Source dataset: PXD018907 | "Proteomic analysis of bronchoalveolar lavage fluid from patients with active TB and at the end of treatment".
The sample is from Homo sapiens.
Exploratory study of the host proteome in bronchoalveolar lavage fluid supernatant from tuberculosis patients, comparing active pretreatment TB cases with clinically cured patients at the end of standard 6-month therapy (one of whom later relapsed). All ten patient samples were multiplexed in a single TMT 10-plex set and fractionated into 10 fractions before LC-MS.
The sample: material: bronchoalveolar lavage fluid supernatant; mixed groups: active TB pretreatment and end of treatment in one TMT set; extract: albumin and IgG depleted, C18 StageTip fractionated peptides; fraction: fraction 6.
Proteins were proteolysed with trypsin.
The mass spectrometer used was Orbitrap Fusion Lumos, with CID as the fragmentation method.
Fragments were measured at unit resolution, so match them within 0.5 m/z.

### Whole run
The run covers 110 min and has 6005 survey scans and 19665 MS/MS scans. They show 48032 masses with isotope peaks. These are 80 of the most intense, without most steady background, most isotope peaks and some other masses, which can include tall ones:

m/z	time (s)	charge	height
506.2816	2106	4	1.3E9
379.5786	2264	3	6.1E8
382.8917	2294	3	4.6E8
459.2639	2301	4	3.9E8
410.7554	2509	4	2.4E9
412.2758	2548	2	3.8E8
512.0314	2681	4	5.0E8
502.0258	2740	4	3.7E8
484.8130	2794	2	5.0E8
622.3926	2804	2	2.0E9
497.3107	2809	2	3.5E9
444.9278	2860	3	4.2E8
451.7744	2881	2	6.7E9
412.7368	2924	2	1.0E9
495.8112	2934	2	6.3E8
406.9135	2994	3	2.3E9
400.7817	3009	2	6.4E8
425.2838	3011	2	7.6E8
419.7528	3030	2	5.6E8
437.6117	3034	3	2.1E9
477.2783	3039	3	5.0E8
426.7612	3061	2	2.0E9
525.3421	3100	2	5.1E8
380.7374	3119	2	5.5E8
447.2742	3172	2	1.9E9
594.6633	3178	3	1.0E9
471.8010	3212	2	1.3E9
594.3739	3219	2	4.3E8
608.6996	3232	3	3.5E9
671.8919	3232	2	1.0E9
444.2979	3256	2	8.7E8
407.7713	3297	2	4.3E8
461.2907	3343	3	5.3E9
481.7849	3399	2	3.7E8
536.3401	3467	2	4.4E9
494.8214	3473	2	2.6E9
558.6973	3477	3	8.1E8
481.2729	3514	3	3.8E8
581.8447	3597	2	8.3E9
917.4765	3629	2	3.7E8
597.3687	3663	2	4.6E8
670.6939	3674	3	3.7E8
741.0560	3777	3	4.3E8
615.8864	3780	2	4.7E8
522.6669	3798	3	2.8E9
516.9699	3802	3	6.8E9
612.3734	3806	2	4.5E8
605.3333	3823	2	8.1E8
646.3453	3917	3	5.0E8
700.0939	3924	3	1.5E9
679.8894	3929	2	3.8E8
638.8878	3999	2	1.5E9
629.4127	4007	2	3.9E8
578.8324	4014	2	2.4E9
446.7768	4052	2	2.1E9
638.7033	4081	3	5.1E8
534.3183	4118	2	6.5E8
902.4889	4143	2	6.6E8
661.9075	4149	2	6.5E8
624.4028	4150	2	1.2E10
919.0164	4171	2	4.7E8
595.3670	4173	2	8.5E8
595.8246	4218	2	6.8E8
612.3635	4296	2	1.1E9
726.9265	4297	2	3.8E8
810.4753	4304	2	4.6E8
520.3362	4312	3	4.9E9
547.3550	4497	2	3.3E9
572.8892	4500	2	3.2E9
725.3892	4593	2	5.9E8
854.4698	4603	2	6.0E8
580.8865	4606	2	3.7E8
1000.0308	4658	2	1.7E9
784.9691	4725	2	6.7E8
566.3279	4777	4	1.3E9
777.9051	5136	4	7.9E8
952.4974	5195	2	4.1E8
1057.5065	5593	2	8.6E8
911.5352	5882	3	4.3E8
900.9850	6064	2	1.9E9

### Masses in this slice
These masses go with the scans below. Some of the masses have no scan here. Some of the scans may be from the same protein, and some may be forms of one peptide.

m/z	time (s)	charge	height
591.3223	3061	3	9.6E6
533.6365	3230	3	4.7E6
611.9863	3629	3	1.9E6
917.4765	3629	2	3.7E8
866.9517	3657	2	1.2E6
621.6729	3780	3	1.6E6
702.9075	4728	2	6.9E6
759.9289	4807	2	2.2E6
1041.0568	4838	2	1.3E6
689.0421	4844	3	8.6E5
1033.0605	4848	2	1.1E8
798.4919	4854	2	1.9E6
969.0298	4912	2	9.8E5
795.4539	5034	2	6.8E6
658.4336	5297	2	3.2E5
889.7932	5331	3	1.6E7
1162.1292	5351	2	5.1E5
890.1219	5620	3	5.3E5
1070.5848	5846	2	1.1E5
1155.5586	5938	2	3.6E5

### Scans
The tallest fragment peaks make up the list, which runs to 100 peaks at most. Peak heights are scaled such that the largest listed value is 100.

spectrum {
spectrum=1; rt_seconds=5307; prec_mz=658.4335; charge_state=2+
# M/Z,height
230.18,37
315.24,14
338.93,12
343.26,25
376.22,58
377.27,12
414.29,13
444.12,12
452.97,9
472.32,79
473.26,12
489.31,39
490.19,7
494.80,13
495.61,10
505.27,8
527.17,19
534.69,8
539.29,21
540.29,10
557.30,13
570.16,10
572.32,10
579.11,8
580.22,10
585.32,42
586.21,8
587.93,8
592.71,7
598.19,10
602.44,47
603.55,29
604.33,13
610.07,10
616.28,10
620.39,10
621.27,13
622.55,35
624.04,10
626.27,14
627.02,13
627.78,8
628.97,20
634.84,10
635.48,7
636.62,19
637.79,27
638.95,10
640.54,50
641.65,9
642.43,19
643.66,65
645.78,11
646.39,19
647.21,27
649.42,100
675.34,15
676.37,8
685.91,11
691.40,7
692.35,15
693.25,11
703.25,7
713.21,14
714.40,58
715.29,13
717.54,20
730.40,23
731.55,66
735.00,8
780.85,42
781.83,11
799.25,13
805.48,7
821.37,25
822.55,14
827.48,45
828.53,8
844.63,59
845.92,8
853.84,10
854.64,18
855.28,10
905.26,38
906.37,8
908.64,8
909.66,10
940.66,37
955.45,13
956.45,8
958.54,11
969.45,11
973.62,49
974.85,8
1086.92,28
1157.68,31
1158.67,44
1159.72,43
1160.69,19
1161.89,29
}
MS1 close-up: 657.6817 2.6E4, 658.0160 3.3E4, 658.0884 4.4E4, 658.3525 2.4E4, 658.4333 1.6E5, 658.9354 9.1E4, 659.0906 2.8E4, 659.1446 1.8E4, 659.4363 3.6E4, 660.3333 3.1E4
Best hit: (+229.16)-LEIELLK(+229.16)
Est. probability: 0.98
Next best: none found
Source protein: Vascular cell adhesion protein 1 (VCAM1, P19320) (or a close relative)
Peak annotations: y1 = 376.22; y2 = 489.31; y3 = 602.44; y4 = 731.55; y5 = 844.63; y6 = 973.62; b1 = 343.26; b2 = 472.32; b3 = 585.32; b4 = 714.40; b5 = 827.48; b6 = 940.66; a1 = 315.24; a3 = 557.30; precursor-H2O^2+ = 649.42; y1 isotope = 377.27; b2 isotope = 473.26; y2 isotope = 490.19; b3 isotope = 586.21; b4 isotope = 715.29; b5 isotope = 828.53

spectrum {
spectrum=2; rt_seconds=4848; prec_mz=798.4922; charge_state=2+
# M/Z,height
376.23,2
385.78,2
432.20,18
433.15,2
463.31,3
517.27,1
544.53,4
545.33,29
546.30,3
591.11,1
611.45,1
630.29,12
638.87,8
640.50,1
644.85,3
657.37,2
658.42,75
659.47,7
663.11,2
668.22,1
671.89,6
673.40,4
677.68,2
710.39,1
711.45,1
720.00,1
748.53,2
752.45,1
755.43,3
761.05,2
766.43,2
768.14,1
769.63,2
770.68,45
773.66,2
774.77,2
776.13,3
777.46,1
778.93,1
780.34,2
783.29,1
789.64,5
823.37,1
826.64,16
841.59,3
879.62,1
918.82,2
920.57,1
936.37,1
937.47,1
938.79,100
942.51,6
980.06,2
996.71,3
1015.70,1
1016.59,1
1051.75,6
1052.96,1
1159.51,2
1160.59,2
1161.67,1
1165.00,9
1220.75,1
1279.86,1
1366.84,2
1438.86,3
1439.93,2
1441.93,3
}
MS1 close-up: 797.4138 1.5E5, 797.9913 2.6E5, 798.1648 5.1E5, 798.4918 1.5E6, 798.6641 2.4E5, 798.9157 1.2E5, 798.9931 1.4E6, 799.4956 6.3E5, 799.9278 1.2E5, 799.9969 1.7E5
Best hit: (+229.16)-SDLIPAPPLSK(+229.16)
Est. probability: 0.99
Next best: none found
Source protein: Neutrophil gelatinase-associated lipocalin (LCN2, P80188)
Peak annotations: y1 = 376.23; y2 = 463.31; y4 = 673.40; y5 = 770.68; y6 = 841.59; y7 = 938.79; y8 = 1051.75; y9 = 1165.00; b2 = 432.20; b3 = 545.33; b4 = 658.42; b5 = 755.43; b6 = 826.64; a4 = 630.29; precursor-H2O^2+ = 789.64; b2 isotope = 433.15; b3 isotope = 546.30; b4 isotope = 659.47

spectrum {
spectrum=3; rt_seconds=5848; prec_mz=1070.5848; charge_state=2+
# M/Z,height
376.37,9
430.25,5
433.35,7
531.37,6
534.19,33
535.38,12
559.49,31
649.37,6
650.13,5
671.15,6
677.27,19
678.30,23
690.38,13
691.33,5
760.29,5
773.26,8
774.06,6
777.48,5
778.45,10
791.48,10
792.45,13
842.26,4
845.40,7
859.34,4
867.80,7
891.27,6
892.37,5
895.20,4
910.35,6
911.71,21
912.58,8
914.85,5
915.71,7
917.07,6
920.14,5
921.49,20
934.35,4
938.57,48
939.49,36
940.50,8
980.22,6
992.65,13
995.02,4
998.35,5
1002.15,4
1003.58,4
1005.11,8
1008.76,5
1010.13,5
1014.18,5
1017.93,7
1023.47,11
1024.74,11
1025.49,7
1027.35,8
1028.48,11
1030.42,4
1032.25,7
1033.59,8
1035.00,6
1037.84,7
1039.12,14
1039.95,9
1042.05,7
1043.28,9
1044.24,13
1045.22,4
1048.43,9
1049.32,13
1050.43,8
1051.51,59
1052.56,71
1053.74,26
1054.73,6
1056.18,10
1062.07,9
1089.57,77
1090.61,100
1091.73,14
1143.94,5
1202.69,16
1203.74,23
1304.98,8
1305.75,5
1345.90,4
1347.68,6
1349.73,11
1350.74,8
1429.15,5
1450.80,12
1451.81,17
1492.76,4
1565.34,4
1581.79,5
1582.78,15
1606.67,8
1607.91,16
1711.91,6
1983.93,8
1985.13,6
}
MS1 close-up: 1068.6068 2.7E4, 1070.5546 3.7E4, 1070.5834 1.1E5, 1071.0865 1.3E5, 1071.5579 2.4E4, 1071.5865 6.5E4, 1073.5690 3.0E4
Best hit: (+229.16)-SLEMTFIPTIEDTGK(+229.16)
Est. probability: 0.99
Next best: none found
Source protein: Vascular cell adhesion protein 1 (VCAM1, P19320)
Peak annotations: y1 = 376.37; y2 = 433.35; y3 = 534.19; y4 = 649.37; y5 = 778.45; y7 = 992.65; y8 = 1089.57; y9 = 1202.69; y10 = 1349.73; y11 = 1450.80; y12 = 1581.79; b2 = 430.25; b3 = 559.49; b4 = 690.38; b5 = 791.48; b6 = 938.57; b7 = 1051.51; b12 = 1606.67; b6-NH3 = 921.49; b7-H2O = 1033.59; a3 = 531.37; y3 isotope = 535.38; b4 isotope = 691.33; b6 isotope = 939.49; y10 isotope = 1350.74

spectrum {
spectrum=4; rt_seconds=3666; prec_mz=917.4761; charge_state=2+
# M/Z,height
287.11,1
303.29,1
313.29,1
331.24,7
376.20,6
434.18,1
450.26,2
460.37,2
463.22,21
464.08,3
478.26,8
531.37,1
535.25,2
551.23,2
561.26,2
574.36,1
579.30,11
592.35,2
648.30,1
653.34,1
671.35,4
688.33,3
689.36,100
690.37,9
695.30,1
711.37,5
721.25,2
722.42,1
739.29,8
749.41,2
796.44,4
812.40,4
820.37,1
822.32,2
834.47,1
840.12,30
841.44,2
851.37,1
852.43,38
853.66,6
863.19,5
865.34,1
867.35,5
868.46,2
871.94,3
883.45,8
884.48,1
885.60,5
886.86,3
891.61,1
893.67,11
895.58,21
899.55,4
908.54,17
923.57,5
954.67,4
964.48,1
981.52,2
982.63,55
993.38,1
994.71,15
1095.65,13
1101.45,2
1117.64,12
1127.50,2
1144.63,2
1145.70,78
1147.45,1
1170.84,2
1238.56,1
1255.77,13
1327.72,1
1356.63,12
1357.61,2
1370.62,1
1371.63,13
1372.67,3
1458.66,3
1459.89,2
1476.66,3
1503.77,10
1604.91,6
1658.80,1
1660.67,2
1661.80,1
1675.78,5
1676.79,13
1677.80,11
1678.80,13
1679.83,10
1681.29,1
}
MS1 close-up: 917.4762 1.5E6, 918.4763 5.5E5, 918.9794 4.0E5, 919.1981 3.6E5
Best hit: (+229.16)-TFTC(+57.02)TAAYPESK(+229.16)
Est. probability: 0.99
Next best: none found
Source protein: Immunoglobulin heavy constant alpha 1 (IGHA1, P01876)
Peak annotations: y1 = 376.20; y2 = 463.22; y3 = 592.35; y4 = 689.36; y5 = 852.43; y6 = 923.57; y7 = 994.71; y8 = 1095.65; y9 = 1255.77; y10 = 1356.63; y11 = 1503.77; b1 = 331.24; b2 = 478.26; b3 = 579.30; b4 = 739.29; b5 = 840.12; b7 = 982.63; b8 = 1145.70; b10 = 1371.63; b11 = 1458.66; y4-H2O = 671.35; b2-H2O = 460.37; b5-H2O = 822.32; a2 = 450.26; a4 = 711.37; a5 = 812.40; a6 = 883.45; a8 = 1117.64; precursor-H2O^2+ = 908.54; y2 isotope = 464.08; y4 isotope = 690.37; y10 isotope = 1357.61; b10 isotope = 1372.67

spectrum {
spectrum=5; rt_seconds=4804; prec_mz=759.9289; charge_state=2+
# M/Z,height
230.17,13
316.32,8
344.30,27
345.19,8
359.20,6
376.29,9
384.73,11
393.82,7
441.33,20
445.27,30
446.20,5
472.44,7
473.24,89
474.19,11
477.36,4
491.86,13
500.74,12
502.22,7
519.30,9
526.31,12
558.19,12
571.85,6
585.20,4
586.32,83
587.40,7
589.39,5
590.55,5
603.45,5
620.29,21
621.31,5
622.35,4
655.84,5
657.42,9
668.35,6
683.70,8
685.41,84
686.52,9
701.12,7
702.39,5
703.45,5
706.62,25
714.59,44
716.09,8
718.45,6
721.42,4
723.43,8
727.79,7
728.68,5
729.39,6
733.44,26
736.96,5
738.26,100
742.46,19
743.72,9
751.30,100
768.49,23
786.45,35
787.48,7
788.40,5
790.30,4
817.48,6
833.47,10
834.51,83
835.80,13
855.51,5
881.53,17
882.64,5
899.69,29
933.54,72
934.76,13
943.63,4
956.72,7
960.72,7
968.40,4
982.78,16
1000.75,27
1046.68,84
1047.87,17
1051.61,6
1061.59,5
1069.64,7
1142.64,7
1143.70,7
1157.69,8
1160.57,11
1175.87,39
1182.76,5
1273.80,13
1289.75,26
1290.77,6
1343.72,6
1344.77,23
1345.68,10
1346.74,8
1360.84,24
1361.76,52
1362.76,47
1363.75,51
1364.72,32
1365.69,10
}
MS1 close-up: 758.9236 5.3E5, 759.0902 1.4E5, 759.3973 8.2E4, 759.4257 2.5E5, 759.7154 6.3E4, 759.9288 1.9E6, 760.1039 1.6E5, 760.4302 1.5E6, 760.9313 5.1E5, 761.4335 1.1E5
Best hit: (+229.16)-NELVTLTC(+57.02)LAR
Est. probability: 0.99
Next best: none found
Source protein: Immunoglobulin heavy constant alpha 1 (IGHA1, P01876) (or a close relative)
Peak annotations: y3 = 359.20; y4 = 519.30; y5 = 620.29; y6 = 733.44; y7 = 834.51; y8 = 933.54; y9 = 1046.68; y10 = 1175.87; b1 = 344.30; b2 = 473.24; b3 = 586.32; b4 = 685.41; b5 = 786.45; b6 = 899.69; b7 = 1000.75; b8 = 1160.57; b9 = 1273.80; b10 = 1344.77; y4-NH3 = 502.22; y7-NH3 = 817.48; y10-H2O = 1157.69; b4-NH3 = 668.35; b5-H2O = 768.49; b6-H2O = 881.53; b8-H2O = 1142.64; a1 = 316.32; a2 = 445.27; a4 = 657.42; precursor-H2O^2+ = 751.30; b2 isotope = 474.19; b3 isotope = 587.40; y5 isotope = 621.31; b4 isotope = 686.52; b5 isotope = 787.48; y9 isotope = 1047.87; b10 isotope = 1345.68

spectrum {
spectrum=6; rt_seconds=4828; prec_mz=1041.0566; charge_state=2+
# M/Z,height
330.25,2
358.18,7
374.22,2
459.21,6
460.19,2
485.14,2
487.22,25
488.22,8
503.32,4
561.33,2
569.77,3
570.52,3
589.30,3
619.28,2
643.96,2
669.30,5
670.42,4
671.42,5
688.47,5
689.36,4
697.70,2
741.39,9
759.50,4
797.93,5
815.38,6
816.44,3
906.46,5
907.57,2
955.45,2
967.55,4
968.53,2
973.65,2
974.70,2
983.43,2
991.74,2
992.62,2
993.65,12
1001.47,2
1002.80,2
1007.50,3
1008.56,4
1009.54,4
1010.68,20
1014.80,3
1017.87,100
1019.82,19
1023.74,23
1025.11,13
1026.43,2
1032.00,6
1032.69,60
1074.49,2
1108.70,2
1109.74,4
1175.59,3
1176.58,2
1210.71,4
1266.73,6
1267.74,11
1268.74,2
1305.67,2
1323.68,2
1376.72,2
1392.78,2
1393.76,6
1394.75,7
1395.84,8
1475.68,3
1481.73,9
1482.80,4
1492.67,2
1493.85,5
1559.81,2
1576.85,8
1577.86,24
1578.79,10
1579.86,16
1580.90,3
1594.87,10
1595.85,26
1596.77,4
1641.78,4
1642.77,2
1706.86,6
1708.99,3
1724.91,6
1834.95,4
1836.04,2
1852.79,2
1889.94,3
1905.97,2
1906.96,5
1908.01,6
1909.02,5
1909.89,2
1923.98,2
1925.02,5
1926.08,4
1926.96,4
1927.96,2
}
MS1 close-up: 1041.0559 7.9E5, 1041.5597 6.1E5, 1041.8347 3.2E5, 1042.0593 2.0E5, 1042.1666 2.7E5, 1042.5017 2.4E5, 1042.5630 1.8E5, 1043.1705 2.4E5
Best hit: (+229.16)-QEP(+15.99)SQGTTTFAVTSILR
Est. probability: 0.75
Next best: none found
Source protein: Immunoglobulin heavy constant alpha 1 (IGHA1, P01876), if the peptide is right
Peak annotations: y5 = 589.30; y6 = 688.47; y7 = 759.50; y8 = 906.46; y9 = 1007.50; y10 = 1108.70; y12 = 1266.73; y13 = 1394.75; y14 = 1481.73; y15 = 1594.87; y15^2+ = 797.93; b1 = 358.18; b2 = 487.22; b5 = 815.38; b8 = 1074.49; b9 = 1175.59; b11 = 1393.76; b12 = 1492.67; b16 = 1906.96; y6-NH3 = 671.42; y15-H2O = 1576.85; y15-NH3 = 1577.86; y16-NH3 = 1706.86; b4-H2O = 669.30; b7-H2O = 955.45; b10-NH3 = 1305.67; b12-NH3 = 1475.68; b16-NH3 = 1889.94; a1 = 330.25; a2 = 459.21; y7-H2O or y14^2+ = 741.39; precursor-H2O^2+ = 1032.00; b5 isotope = 816.44; y8 isotope = 907.57; b9 isotope = 1176.58; y14 isotope = 1482.80; y15-NH3 isotope = 1578.79; b16 isotope = 1908.01

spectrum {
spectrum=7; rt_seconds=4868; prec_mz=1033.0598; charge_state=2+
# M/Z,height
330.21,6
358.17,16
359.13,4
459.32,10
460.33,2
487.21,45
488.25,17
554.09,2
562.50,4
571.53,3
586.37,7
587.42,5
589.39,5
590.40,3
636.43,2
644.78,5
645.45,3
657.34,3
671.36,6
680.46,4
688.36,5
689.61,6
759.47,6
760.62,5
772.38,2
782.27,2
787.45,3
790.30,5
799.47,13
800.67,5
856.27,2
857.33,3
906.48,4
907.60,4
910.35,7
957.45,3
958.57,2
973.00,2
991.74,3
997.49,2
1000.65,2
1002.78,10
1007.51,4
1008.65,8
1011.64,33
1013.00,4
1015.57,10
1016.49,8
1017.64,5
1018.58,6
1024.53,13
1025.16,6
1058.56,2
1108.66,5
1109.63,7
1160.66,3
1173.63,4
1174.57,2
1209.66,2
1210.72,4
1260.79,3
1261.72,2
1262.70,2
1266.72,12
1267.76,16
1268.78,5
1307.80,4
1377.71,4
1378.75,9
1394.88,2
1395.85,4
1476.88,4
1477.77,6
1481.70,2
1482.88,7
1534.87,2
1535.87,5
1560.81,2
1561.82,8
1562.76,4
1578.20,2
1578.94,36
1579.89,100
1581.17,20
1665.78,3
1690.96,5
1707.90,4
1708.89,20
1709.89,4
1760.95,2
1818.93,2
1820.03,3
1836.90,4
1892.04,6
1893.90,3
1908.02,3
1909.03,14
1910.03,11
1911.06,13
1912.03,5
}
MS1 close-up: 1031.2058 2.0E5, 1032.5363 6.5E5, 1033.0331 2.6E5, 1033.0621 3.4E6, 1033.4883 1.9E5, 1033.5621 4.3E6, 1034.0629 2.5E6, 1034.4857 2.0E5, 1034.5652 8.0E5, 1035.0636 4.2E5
Best hit: (+229.16)-QEPSQGTTTFAVTSILR
Est. probability: 0.99
Next best: none found
Source protein: Immunoglobulin heavy constant alpha 1 (IGHA1, P01876)
Peak annotations: y4 = 488.25; y5 = 589.39; y6 = 688.36; y7 = 759.47; y8 = 906.48; y9 = 1007.51; y10 = 1108.66; y11 = 1209.66; y12 = 1266.72; y13 = 1394.88; y14 = 1481.70; y15 = 1578.94; y16 = 1707.90; b1 = 358.17; b2 = 487.21; b5 = 799.47; b7 = 957.45; b8 = 1058.56; b12 = 1476.88; y15-NH3 = 1561.82; b15-NH3 = 1760.95; a1 = 330.21; a2 = 459.32; b1 isotope = 359.13; b7 isotope = 958.57; y15-NH3 isotope = 1562.76

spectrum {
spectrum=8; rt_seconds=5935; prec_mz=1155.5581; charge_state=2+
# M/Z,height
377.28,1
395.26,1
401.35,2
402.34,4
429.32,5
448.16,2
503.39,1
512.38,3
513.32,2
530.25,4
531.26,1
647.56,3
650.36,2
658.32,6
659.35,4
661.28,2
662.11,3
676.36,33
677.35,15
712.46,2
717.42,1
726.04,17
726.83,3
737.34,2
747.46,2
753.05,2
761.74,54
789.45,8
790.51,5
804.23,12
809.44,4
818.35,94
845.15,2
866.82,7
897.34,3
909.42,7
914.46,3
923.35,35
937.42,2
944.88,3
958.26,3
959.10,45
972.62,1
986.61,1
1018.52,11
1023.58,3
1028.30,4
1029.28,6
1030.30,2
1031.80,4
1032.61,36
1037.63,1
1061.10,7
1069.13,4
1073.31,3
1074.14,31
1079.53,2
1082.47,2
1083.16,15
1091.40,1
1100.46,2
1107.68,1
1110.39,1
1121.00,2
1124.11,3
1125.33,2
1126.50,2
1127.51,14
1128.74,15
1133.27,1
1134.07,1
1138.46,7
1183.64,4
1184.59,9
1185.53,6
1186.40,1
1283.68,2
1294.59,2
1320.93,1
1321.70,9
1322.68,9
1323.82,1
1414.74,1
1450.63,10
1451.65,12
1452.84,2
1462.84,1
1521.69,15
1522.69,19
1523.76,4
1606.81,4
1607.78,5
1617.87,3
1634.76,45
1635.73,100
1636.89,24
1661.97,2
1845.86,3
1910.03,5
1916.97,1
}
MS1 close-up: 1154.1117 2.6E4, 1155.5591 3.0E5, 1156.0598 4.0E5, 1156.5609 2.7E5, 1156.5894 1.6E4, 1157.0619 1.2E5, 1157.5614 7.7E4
Best hit: (+229.16)-GDTFSC(+57.02)MVGHEALPLAFTQ
Est. probability: 0.99
Next best: none found
Source protein: Immunoglobulin heavy constant alpha 1 (IGHA1, P01876)
Peak annotations: y6 = 676.36; y7 = 789.45; y10 = 1126.50; y11 = 1183.64; b2 = 402.34; b6 = 897.34; b7 = 1028.30; b8 = 1127.51; b9 = 1184.59; b10 = 1321.70; b10^2+ = 661.28; b11 = 1450.63; b11^2+ = 726.04; b12 = 1521.69; b12^2+ = 761.74; b13 = 1634.76; b13^2+ = 818.35; b15^2+ = 923.35; y6-H2O = 658.32; a13 = 1606.81; y6 isotope = 677.35; y7 isotope = 790.51; b9 isotope = 1185.53; b10 isotope = 1322.68

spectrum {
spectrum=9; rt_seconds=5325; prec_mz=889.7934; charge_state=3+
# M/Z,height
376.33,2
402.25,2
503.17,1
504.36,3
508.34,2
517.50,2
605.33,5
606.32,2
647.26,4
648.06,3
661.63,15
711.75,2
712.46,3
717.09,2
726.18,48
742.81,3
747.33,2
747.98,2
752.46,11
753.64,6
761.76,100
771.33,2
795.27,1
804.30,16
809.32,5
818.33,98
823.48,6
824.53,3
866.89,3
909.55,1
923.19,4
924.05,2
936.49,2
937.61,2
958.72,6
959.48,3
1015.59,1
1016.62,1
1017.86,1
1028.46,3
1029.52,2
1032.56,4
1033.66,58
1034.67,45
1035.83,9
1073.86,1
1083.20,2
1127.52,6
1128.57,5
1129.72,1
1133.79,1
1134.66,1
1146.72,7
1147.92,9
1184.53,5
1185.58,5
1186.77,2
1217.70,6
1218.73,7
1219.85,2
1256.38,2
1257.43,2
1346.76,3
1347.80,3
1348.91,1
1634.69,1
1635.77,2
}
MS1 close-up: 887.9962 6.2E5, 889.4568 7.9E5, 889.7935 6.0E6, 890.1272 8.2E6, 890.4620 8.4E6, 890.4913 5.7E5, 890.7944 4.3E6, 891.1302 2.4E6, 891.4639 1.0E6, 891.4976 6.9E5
Against scan 8, the neutral mass is about 357.26 Da heavier. Recurring here: that scan's b7, b8, b9, b10^2+, b11^2+, b12^2+, b13^2+ and b15^2+. Shifted by that mass: that scan's y6 to 1033.66 (y7 here), y7 to 1146.72 (y8 here).
Best hit: (+229.16)-GDTFSC(+57.02)MVGHEALPLAFTQK(+229.16)
Est. probability: 0.99
Next best: none found
Source protein: Immunoglobulin heavy constant alpha 1 (IGHA1, P01876)
Peak annotations: y1 = 376.33; y2 = 504.36; y3 = 605.33; y4 = 752.46; y5 = 823.48; y6 = 936.49; y7 = 1033.66; y7^2+ = 517.50; y8 = 1146.72; y9 = 1217.70; y10 = 1346.76; b2 = 402.25; b7 = 1028.46; b8 = 1127.52; b9 = 1184.53; b10^2+ = 661.63; b11^2+ = 726.18; b12^2+ = 761.76; b13^2+ = 818.33; b14^2+ = 866.89; b15^2+ = 923.19; b16^2+ = 958.72; y3 isotope = 606.32; y4 isotope = 753.64; y5 isotope = 824.53; y6 isotope = 937.61; b7 isotope = 1029.52; y7 isotope = 1034.67; b8 isotope = 1128.57; y10 isotope = 1347.80

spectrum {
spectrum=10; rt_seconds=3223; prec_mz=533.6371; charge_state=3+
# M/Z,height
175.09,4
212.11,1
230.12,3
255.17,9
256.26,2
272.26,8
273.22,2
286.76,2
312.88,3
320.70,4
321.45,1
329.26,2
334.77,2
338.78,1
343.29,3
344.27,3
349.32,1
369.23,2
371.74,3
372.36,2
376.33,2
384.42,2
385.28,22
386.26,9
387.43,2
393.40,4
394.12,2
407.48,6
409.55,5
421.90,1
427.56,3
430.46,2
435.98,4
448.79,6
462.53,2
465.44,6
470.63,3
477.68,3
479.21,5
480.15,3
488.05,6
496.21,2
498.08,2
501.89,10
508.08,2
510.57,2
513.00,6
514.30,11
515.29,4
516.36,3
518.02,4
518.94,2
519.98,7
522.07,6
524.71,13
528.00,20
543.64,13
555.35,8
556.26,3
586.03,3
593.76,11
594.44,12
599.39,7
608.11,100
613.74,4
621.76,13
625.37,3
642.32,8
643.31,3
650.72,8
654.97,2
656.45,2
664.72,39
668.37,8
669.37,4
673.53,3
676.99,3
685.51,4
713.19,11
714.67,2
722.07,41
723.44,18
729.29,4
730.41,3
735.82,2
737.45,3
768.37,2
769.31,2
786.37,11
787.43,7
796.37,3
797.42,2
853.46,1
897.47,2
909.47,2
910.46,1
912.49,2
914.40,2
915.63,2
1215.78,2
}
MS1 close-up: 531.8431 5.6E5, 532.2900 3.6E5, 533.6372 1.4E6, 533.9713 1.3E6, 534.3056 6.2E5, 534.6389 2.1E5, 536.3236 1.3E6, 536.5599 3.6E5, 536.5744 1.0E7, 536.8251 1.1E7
Best hit: (+229.16)-RWLQGSQELPR
Est. probability: 0.99
Next best: none found
Source protein: Immunoglobulin heavy constant alpha 1 (IGHA1, P01876) (or a close relative)
Peak annotations: y1 = 175.09; y2 = 272.26; y3 = 385.28; y4 = 514.30; y5 = 642.32; y6 = 729.29; y7 = 786.37; y8 = 914.40; b3 = 685.51; b7^2+ = 543.64; b8^2+ = 608.11; b9^2+ = 664.72; b10^2+ = 713.19; y2-NH3 = 255.17; y5-NH3 = 625.37; b2-NH3 = 555.35; b3-NH3 = 668.37; precursor-H2O^3+ = 528.00; y4 isotope = 515.29; b2-NH3 isotope = 556.26; y5 isotope = 643.31; b3-NH3 isotope = 669.37; y7 isotope = 787.43

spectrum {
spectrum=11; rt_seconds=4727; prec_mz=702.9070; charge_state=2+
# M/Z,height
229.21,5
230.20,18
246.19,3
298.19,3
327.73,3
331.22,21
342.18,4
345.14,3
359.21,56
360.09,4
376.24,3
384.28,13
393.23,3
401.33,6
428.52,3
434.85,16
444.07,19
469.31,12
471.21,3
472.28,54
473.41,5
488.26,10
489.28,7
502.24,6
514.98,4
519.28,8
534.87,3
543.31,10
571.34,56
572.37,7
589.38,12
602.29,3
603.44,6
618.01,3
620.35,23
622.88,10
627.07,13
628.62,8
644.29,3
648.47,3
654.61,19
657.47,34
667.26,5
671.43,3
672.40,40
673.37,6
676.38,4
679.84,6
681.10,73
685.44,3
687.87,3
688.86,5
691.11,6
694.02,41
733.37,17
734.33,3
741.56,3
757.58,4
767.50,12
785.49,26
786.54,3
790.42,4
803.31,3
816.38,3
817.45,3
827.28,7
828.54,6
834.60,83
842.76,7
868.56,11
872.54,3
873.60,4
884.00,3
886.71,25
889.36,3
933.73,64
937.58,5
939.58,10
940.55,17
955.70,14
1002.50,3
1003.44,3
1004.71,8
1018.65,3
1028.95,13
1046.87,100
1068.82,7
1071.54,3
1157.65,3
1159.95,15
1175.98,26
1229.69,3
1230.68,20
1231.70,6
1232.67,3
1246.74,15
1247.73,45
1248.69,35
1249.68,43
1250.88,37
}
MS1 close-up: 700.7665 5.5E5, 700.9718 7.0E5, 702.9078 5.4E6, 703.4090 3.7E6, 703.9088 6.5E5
Against scan 5, this peptide measures about 114.04 Da lighter. Recurring here: scan 5's y4, y5, y6 and y7. Shifted by that mass: that scan's b3 to 472.28 (b2 here), b4 to 571.34 (b3 here), b5 to 672.40 (b4 here), b6 to 785.49 (b5 here), b10 to 1230.68 (b9 here).
Best hit: (+229.16)-ELVTLTC(+57.02)LAR
Est. probability: 0.99
Next best: none found
Source protein: Immunoglobulin heavy constant alpha 1 (IGHA1, P01876) (or a close relative)
Peak annotations: y2 = 246.19; y4 = 519.28; y5 = 620.35; y6 = 733.37; y7 = 834.60; b2 = 472.28; b3 = 571.34; b4 = 672.40; b5 = 785.49; b9 = 1230.68; y2-NH3 = 229.21; y3-NH3 = 342.18; y4-NH3 = 502.24; y5-H2O = 602.29; y7-H2O = 816.38; y7-NH3 = 817.45; b5-H2O = 767.50; b6-H2O = 868.56; a1 = 331.22; a3 = 543.31; y3 or b1 = 359.21; precursor-H2O^2+ = 694.02; b2 isotope = 473.41; b3 isotope = 572.37; b4 isotope = 673.37; y6 isotope = 734.33; b5 isotope = 786.54; b9 isotope = 1231.70

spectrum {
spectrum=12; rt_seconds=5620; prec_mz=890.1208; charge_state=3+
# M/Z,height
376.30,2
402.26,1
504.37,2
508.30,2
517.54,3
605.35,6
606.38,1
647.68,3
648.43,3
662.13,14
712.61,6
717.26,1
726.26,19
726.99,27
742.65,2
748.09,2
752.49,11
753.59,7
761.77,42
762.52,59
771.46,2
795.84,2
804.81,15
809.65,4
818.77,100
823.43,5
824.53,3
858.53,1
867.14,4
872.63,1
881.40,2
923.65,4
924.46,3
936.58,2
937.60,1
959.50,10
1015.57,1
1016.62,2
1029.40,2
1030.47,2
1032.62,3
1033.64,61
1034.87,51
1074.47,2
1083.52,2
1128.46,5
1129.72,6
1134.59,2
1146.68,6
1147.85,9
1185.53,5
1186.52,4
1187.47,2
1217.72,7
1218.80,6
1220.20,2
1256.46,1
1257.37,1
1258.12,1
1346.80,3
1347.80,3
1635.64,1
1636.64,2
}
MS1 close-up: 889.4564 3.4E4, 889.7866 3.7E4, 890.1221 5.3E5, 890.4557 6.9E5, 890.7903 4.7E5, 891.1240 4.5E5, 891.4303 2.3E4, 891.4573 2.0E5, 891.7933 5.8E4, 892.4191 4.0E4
Best hit: no peptide assigned

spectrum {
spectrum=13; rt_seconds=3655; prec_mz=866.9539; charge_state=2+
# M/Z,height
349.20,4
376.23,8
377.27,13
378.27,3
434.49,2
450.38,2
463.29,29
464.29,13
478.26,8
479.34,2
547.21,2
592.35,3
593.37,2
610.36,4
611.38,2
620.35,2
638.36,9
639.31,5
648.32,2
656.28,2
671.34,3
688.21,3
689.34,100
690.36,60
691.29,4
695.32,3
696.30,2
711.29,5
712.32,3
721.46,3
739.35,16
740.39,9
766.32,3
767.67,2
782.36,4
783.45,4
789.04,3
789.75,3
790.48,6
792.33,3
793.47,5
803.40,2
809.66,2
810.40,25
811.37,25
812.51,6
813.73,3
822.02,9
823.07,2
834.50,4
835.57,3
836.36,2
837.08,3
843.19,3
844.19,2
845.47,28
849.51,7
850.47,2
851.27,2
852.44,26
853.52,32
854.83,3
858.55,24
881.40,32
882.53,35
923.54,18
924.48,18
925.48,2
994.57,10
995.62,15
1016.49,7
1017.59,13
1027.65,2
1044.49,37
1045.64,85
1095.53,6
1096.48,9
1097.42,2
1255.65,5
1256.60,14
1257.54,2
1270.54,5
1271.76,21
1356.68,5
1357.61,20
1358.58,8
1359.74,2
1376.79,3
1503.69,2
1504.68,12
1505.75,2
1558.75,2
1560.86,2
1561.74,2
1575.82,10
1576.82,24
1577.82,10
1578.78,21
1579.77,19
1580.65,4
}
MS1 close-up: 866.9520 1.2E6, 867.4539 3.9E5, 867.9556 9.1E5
Against scan 4, this peptide measures about 101.04 Da lighter. Shared peaks include that scan's y3, y4, y5, y6, y7, y8, y9 and y10. Shifted by that mass: that scan's b2 to 377.27 (b1 here), b3 to 478.26 (b2 here), b4 to 638.36 (b3 here), b5 to 739.35 (b4 here), b7 to 881.40 (b6 here).
Best hit: (+229.16)-FTC(+57.02)TAAYPESK(+229.16)
Est. probability: 0.99
Next best: none found
Source protein: Immunoglobulin heavy constant alpha 1 (IGHA1, P01876)
Peak annotations: y1 = 376.23; y2 = 463.29; y3 = 592.35; y4 = 689.34; y5 = 852.44; y6 = 923.54; y7 = 994.57; y8 = 1095.53; y9 = 1255.65; y10 = 1356.68; b1 = 377.27; b2 = 478.26; b3 = 638.36; b4 = 739.35; b5 = 810.40; b6 = 881.40; b7 = 1044.49; b9 = 1270.54; b10 = 1357.61; y4-H2O = 671.34; y5-H2O = 834.50; b3-H2O = 620.35; b4-H2O = 721.46; b5-H2O = 792.33; a1 = 349.20; a2 = 450.38; a3 = 610.36; a4 = 711.29; a5 = 782.36; a7 = 1016.49; b1 isotope = 378.27; b2 isotope = 479.34; b3 isotope = 639.31; b4 isotope = 740.39; y5-H2O isotope = 835.57; b10 isotope = 1358.58

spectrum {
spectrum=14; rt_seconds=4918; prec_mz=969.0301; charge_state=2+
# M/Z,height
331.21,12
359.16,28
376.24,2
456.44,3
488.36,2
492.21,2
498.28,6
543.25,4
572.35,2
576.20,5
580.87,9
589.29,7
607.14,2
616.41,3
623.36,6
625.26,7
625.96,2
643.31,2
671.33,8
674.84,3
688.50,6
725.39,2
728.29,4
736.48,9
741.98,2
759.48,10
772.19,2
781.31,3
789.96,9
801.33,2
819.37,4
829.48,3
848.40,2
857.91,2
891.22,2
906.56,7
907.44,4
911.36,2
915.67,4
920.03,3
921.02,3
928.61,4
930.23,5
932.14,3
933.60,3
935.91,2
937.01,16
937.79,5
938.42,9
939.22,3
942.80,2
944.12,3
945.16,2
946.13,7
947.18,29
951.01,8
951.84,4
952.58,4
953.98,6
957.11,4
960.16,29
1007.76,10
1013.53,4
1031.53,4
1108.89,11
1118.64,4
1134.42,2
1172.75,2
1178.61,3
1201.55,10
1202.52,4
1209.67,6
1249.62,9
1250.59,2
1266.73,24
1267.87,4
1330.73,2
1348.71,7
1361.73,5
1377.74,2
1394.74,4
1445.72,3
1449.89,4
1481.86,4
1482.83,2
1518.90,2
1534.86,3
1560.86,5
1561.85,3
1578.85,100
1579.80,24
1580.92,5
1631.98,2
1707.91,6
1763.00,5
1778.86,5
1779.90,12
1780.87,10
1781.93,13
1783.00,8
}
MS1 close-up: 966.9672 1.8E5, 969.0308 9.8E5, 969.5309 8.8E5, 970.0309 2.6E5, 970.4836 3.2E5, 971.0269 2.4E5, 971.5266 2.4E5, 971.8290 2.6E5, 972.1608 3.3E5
Against scan 7, the neutral mass is about 128.06 Da lighter. The peaks in common include scan 7's y7, y8, y9, y11, y12, y13, y14 and y15. Moved by the same mass: scan 7's b2 to 359.16 (b1 here), b5 to 671.33 (b4 here), b7 to 829.48 (b6 here), b12 to 1348.71 (b11 here).
Best hit: (+229.16)-EPSQGTTTFAVTSILR
Est. probability: 0.99
Next best: none found
Source protein: Immunoglobulin heavy constant alpha 1 (IGHA1, P01876)
Peak annotations: y4 = 488.36; y5 = 589.29; y6 = 688.50; y7 = 759.48; y8 = 906.56; y9 = 1007.76; y11 = 1209.67; y12 = 1266.73; y13 = 1394.74; y14 = 1481.86; y15 = 1578.85; y15^2+ = 789.96; b1 = 359.16; b3 = 543.25; b4 = 671.33; b5 = 728.29; b6 = 829.48; b8 = 1031.53; b9 = 1178.61; b10 = 1249.62; b11 = 1348.71; b12 = 1449.89; b15 = 1763.00; y5-NH3 = 572.35; y13-NH3 = 1377.74; y15-H2O = 1560.86; b8-H2O = 1013.53; b11-H2O = 1330.73; b13-H2O = 1518.90; b14-H2O = 1631.98; a1 = 331.21; a4 = 643.31; precursor-H2O^2+ = 960.16; y8 isotope = 907.44; b10 isotope = 1250.59; y12 isotope = 1267.87; y14 isotope = 1482.83; y15 isotope = 1579.80

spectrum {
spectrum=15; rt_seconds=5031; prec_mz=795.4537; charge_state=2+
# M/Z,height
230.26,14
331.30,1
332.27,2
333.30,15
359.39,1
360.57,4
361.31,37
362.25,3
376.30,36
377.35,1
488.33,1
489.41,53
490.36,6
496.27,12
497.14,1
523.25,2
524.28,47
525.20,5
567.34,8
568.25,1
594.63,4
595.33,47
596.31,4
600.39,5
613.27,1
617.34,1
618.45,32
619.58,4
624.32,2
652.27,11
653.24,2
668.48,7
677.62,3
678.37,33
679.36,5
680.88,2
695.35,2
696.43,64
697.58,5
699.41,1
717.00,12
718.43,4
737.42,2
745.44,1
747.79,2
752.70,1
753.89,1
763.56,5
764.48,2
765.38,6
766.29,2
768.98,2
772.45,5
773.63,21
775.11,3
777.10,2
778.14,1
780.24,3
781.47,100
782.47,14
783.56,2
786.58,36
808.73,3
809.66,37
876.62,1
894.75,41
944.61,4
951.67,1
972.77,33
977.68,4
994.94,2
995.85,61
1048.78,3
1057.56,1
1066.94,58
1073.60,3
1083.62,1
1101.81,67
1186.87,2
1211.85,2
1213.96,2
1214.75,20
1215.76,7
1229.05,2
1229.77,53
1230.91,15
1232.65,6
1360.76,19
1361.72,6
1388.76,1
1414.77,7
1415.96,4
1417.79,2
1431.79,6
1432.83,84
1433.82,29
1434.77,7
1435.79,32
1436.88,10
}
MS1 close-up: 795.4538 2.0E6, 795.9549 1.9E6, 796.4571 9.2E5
Best hit: (+229.16)-MYATIYELK(+229.16)
Est. probability: 0.99
Next best: none found
Source protein: Neutrophil gelatinase-associated lipocalin (LCN2, P80188)
Peak annotations: y1 = 376.30; y2 = 489.41; y3 = 618.45; y4 = 781.47; y5 = 894.75; y6 = 995.85; y7 = 1066.94; y8 = 1229.77; b1 = 361.31; b2 = 524.28; b3 = 595.33; b4 = 696.43; b5 = 809.66; b6 = 972.77; b7 = 1101.81; b8 = 1214.75; y3-H2O = 600.39; y4-H2O = 763.56; y6-H2O = 977.68; y7-H2O = 1048.78; y8-H2O = 1211.85; b4-H2O = 678.37; a1 = 333.30; a2 = 496.27; a3 = 567.34; a4 = 668.48; a6 = 944.61; a7 = 1073.60; precursor-H2O^2+ = 786.58; b1 isotope = 362.25; y1 isotope = 377.35; y2 isotope = 490.36; b2 isotope = 525.20; b3 isotope = 596.31; y3 isotope = 619.58; b4-H2O isotope = 679.36; b4 isotope = 697.58; y4 isotope = 782.47; b8 isotope = 1215.76; y8 isotope = 1230.91

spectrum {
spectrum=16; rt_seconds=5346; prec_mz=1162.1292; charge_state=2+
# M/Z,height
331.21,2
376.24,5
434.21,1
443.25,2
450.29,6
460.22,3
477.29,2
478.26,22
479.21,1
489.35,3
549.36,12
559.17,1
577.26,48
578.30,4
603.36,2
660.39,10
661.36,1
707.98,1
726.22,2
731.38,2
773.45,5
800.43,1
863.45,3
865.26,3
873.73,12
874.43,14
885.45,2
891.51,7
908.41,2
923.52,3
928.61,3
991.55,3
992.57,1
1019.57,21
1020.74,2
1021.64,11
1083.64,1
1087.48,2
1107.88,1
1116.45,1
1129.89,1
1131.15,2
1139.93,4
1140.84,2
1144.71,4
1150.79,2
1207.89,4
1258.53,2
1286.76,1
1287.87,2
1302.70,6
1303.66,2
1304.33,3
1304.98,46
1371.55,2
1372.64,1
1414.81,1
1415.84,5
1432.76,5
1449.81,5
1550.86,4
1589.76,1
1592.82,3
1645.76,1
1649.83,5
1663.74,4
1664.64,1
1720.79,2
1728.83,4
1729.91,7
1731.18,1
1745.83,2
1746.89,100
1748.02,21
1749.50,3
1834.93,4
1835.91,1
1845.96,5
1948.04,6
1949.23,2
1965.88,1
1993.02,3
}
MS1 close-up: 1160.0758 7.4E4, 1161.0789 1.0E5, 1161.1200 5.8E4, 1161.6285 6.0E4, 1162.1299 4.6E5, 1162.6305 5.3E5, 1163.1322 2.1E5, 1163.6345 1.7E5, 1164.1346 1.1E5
Best hit: (+229.16)-TFVPGC(+57.02)QPGEFTLGNIK(+229.16)
Est. probability: 0.99
Next best: none found
Source protein: Neutrophil gelatinase-associated lipocalin (LCN2, P80188)
Peak annotations: y1 = 376.24; y2 = 489.35; y3 = 603.36; y4 = 660.39; y5 = 773.45; y6 = 874.43; y7 = 1021.64; y10 = 1304.98; y12 = 1592.82; y13 = 1649.83; y14 = 1746.89; y15 = 1845.96; y15^2+ = 923.52; y16 = 1993.02; b1 = 331.21; b2 = 478.26; b3 = 577.26; b5 = 731.38; b6 = 891.51; b7 = 1019.57; b10 = 1302.70; b11 = 1449.81; b12 = 1550.86; b13 = 1663.74; b15 = 1834.93; b16 = 1948.04; y11-NH3 = 1415.84; y14-H2O = 1728.83; y14-NH3 = 1729.91; b2-H2O = 460.22; a2 = 450.29; a3 = 549.36; a6 = 863.45; a7 = 991.55; y14^2+ or b6-H2O = 873.73; b2 isotope = 479.21; b3 isotope = 578.30; y4 isotope = 661.36; b7 isotope = 1020.74; b10 isotope = 1303.66; b13 isotope = 1664.64; y14 isotope = 1748.02; b15 isotope = 1835.91; b16 isotope = 1949.23

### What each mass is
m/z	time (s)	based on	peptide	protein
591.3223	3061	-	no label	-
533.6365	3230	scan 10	(+229.16)-RWLQGSQELPR	IGHA1 (or a close relative)
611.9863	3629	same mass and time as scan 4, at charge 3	(+229.16)-TFTC(+57.02)TAAYPESK(+229.16)	IGHA1
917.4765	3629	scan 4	(+229.16)-TFTC(+57.02)TAAYPESK(+229.16)	IGHA1
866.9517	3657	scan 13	(+229.16)-FTC(+57.02)TAAYPESK(+229.16)	IGHA1
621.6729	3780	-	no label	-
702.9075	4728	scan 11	(+229.16)-ELVTLTC(+57.02)LAR	IGHA1 (or a close relative)
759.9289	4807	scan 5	(+229.16)-NELVTLTC(+57.02)LAR	IGHA1 (or a close relative)
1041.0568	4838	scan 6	(+229.16)-QEP(+15.99)SQGTTTFAVTSILR (uncertain)	IGHA1, if the peptide is right
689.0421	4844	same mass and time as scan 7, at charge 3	(+229.16)-QEPSQGTTTFAVTSILR	IGHA1
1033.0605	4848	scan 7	(+229.16)-QEPSQGTTTFAVTSILR	IGHA1
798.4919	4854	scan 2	(+229.16)-SDLIPAPPLSK(+229.16)	LCN2
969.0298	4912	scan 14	(+229.16)-EPSQGTTTFAVTSILR	IGHA1
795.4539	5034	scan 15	(+229.16)-MYATIYELK(+229.16)	LCN2
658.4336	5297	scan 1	(+229.16)-LEIELLK(+229.16)	VCAM1 (or a close relative)
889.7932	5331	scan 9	(+229.16)-GDTFSC(+57.02)MVGHEALPLAFTQK(+229.16)	IGHA1
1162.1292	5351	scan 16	(+229.16)-TFVPGC(+57.02)QPGEFTLGNIK(+229.16)	LCN2
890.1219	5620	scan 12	no label	-
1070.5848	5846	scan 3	(+229.16)-SLEMTFIPTIEDTGK(+229.16)	VCAM1
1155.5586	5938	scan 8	(+229.16)-GDTFSC(+57.02)MVGHEALPLAFTQ	IGHA1

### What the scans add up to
- Scans 1 and 3: 2 peptides of Vascular cell adhesion protein 1 (VCAM1, P19320). These scans cover residues 436-442 and 465-479 of its 739 residues. 1 of the peptides could also come from a close relative.
- Scans 2, 15 and 16: 3 peptides of Neutrophil gelatinase-associated lipocalin (LCN2, P80188). These scans cover residues 25-35, 71-79 and 102-118 of its 198 residues.
- Scans 4, 5, 7, 8, 9, 10, 11, 13 and 14: 9 peptides of Immunoglobulin heavy constant alpha 1 (IGHA1, P01876). These scans cover residues 201-212, 243-253, 263-273, 283-299 and 308-327 of its 398 residues. 3 of the peptides could also come from a close relative. Scan 6 may belong here too.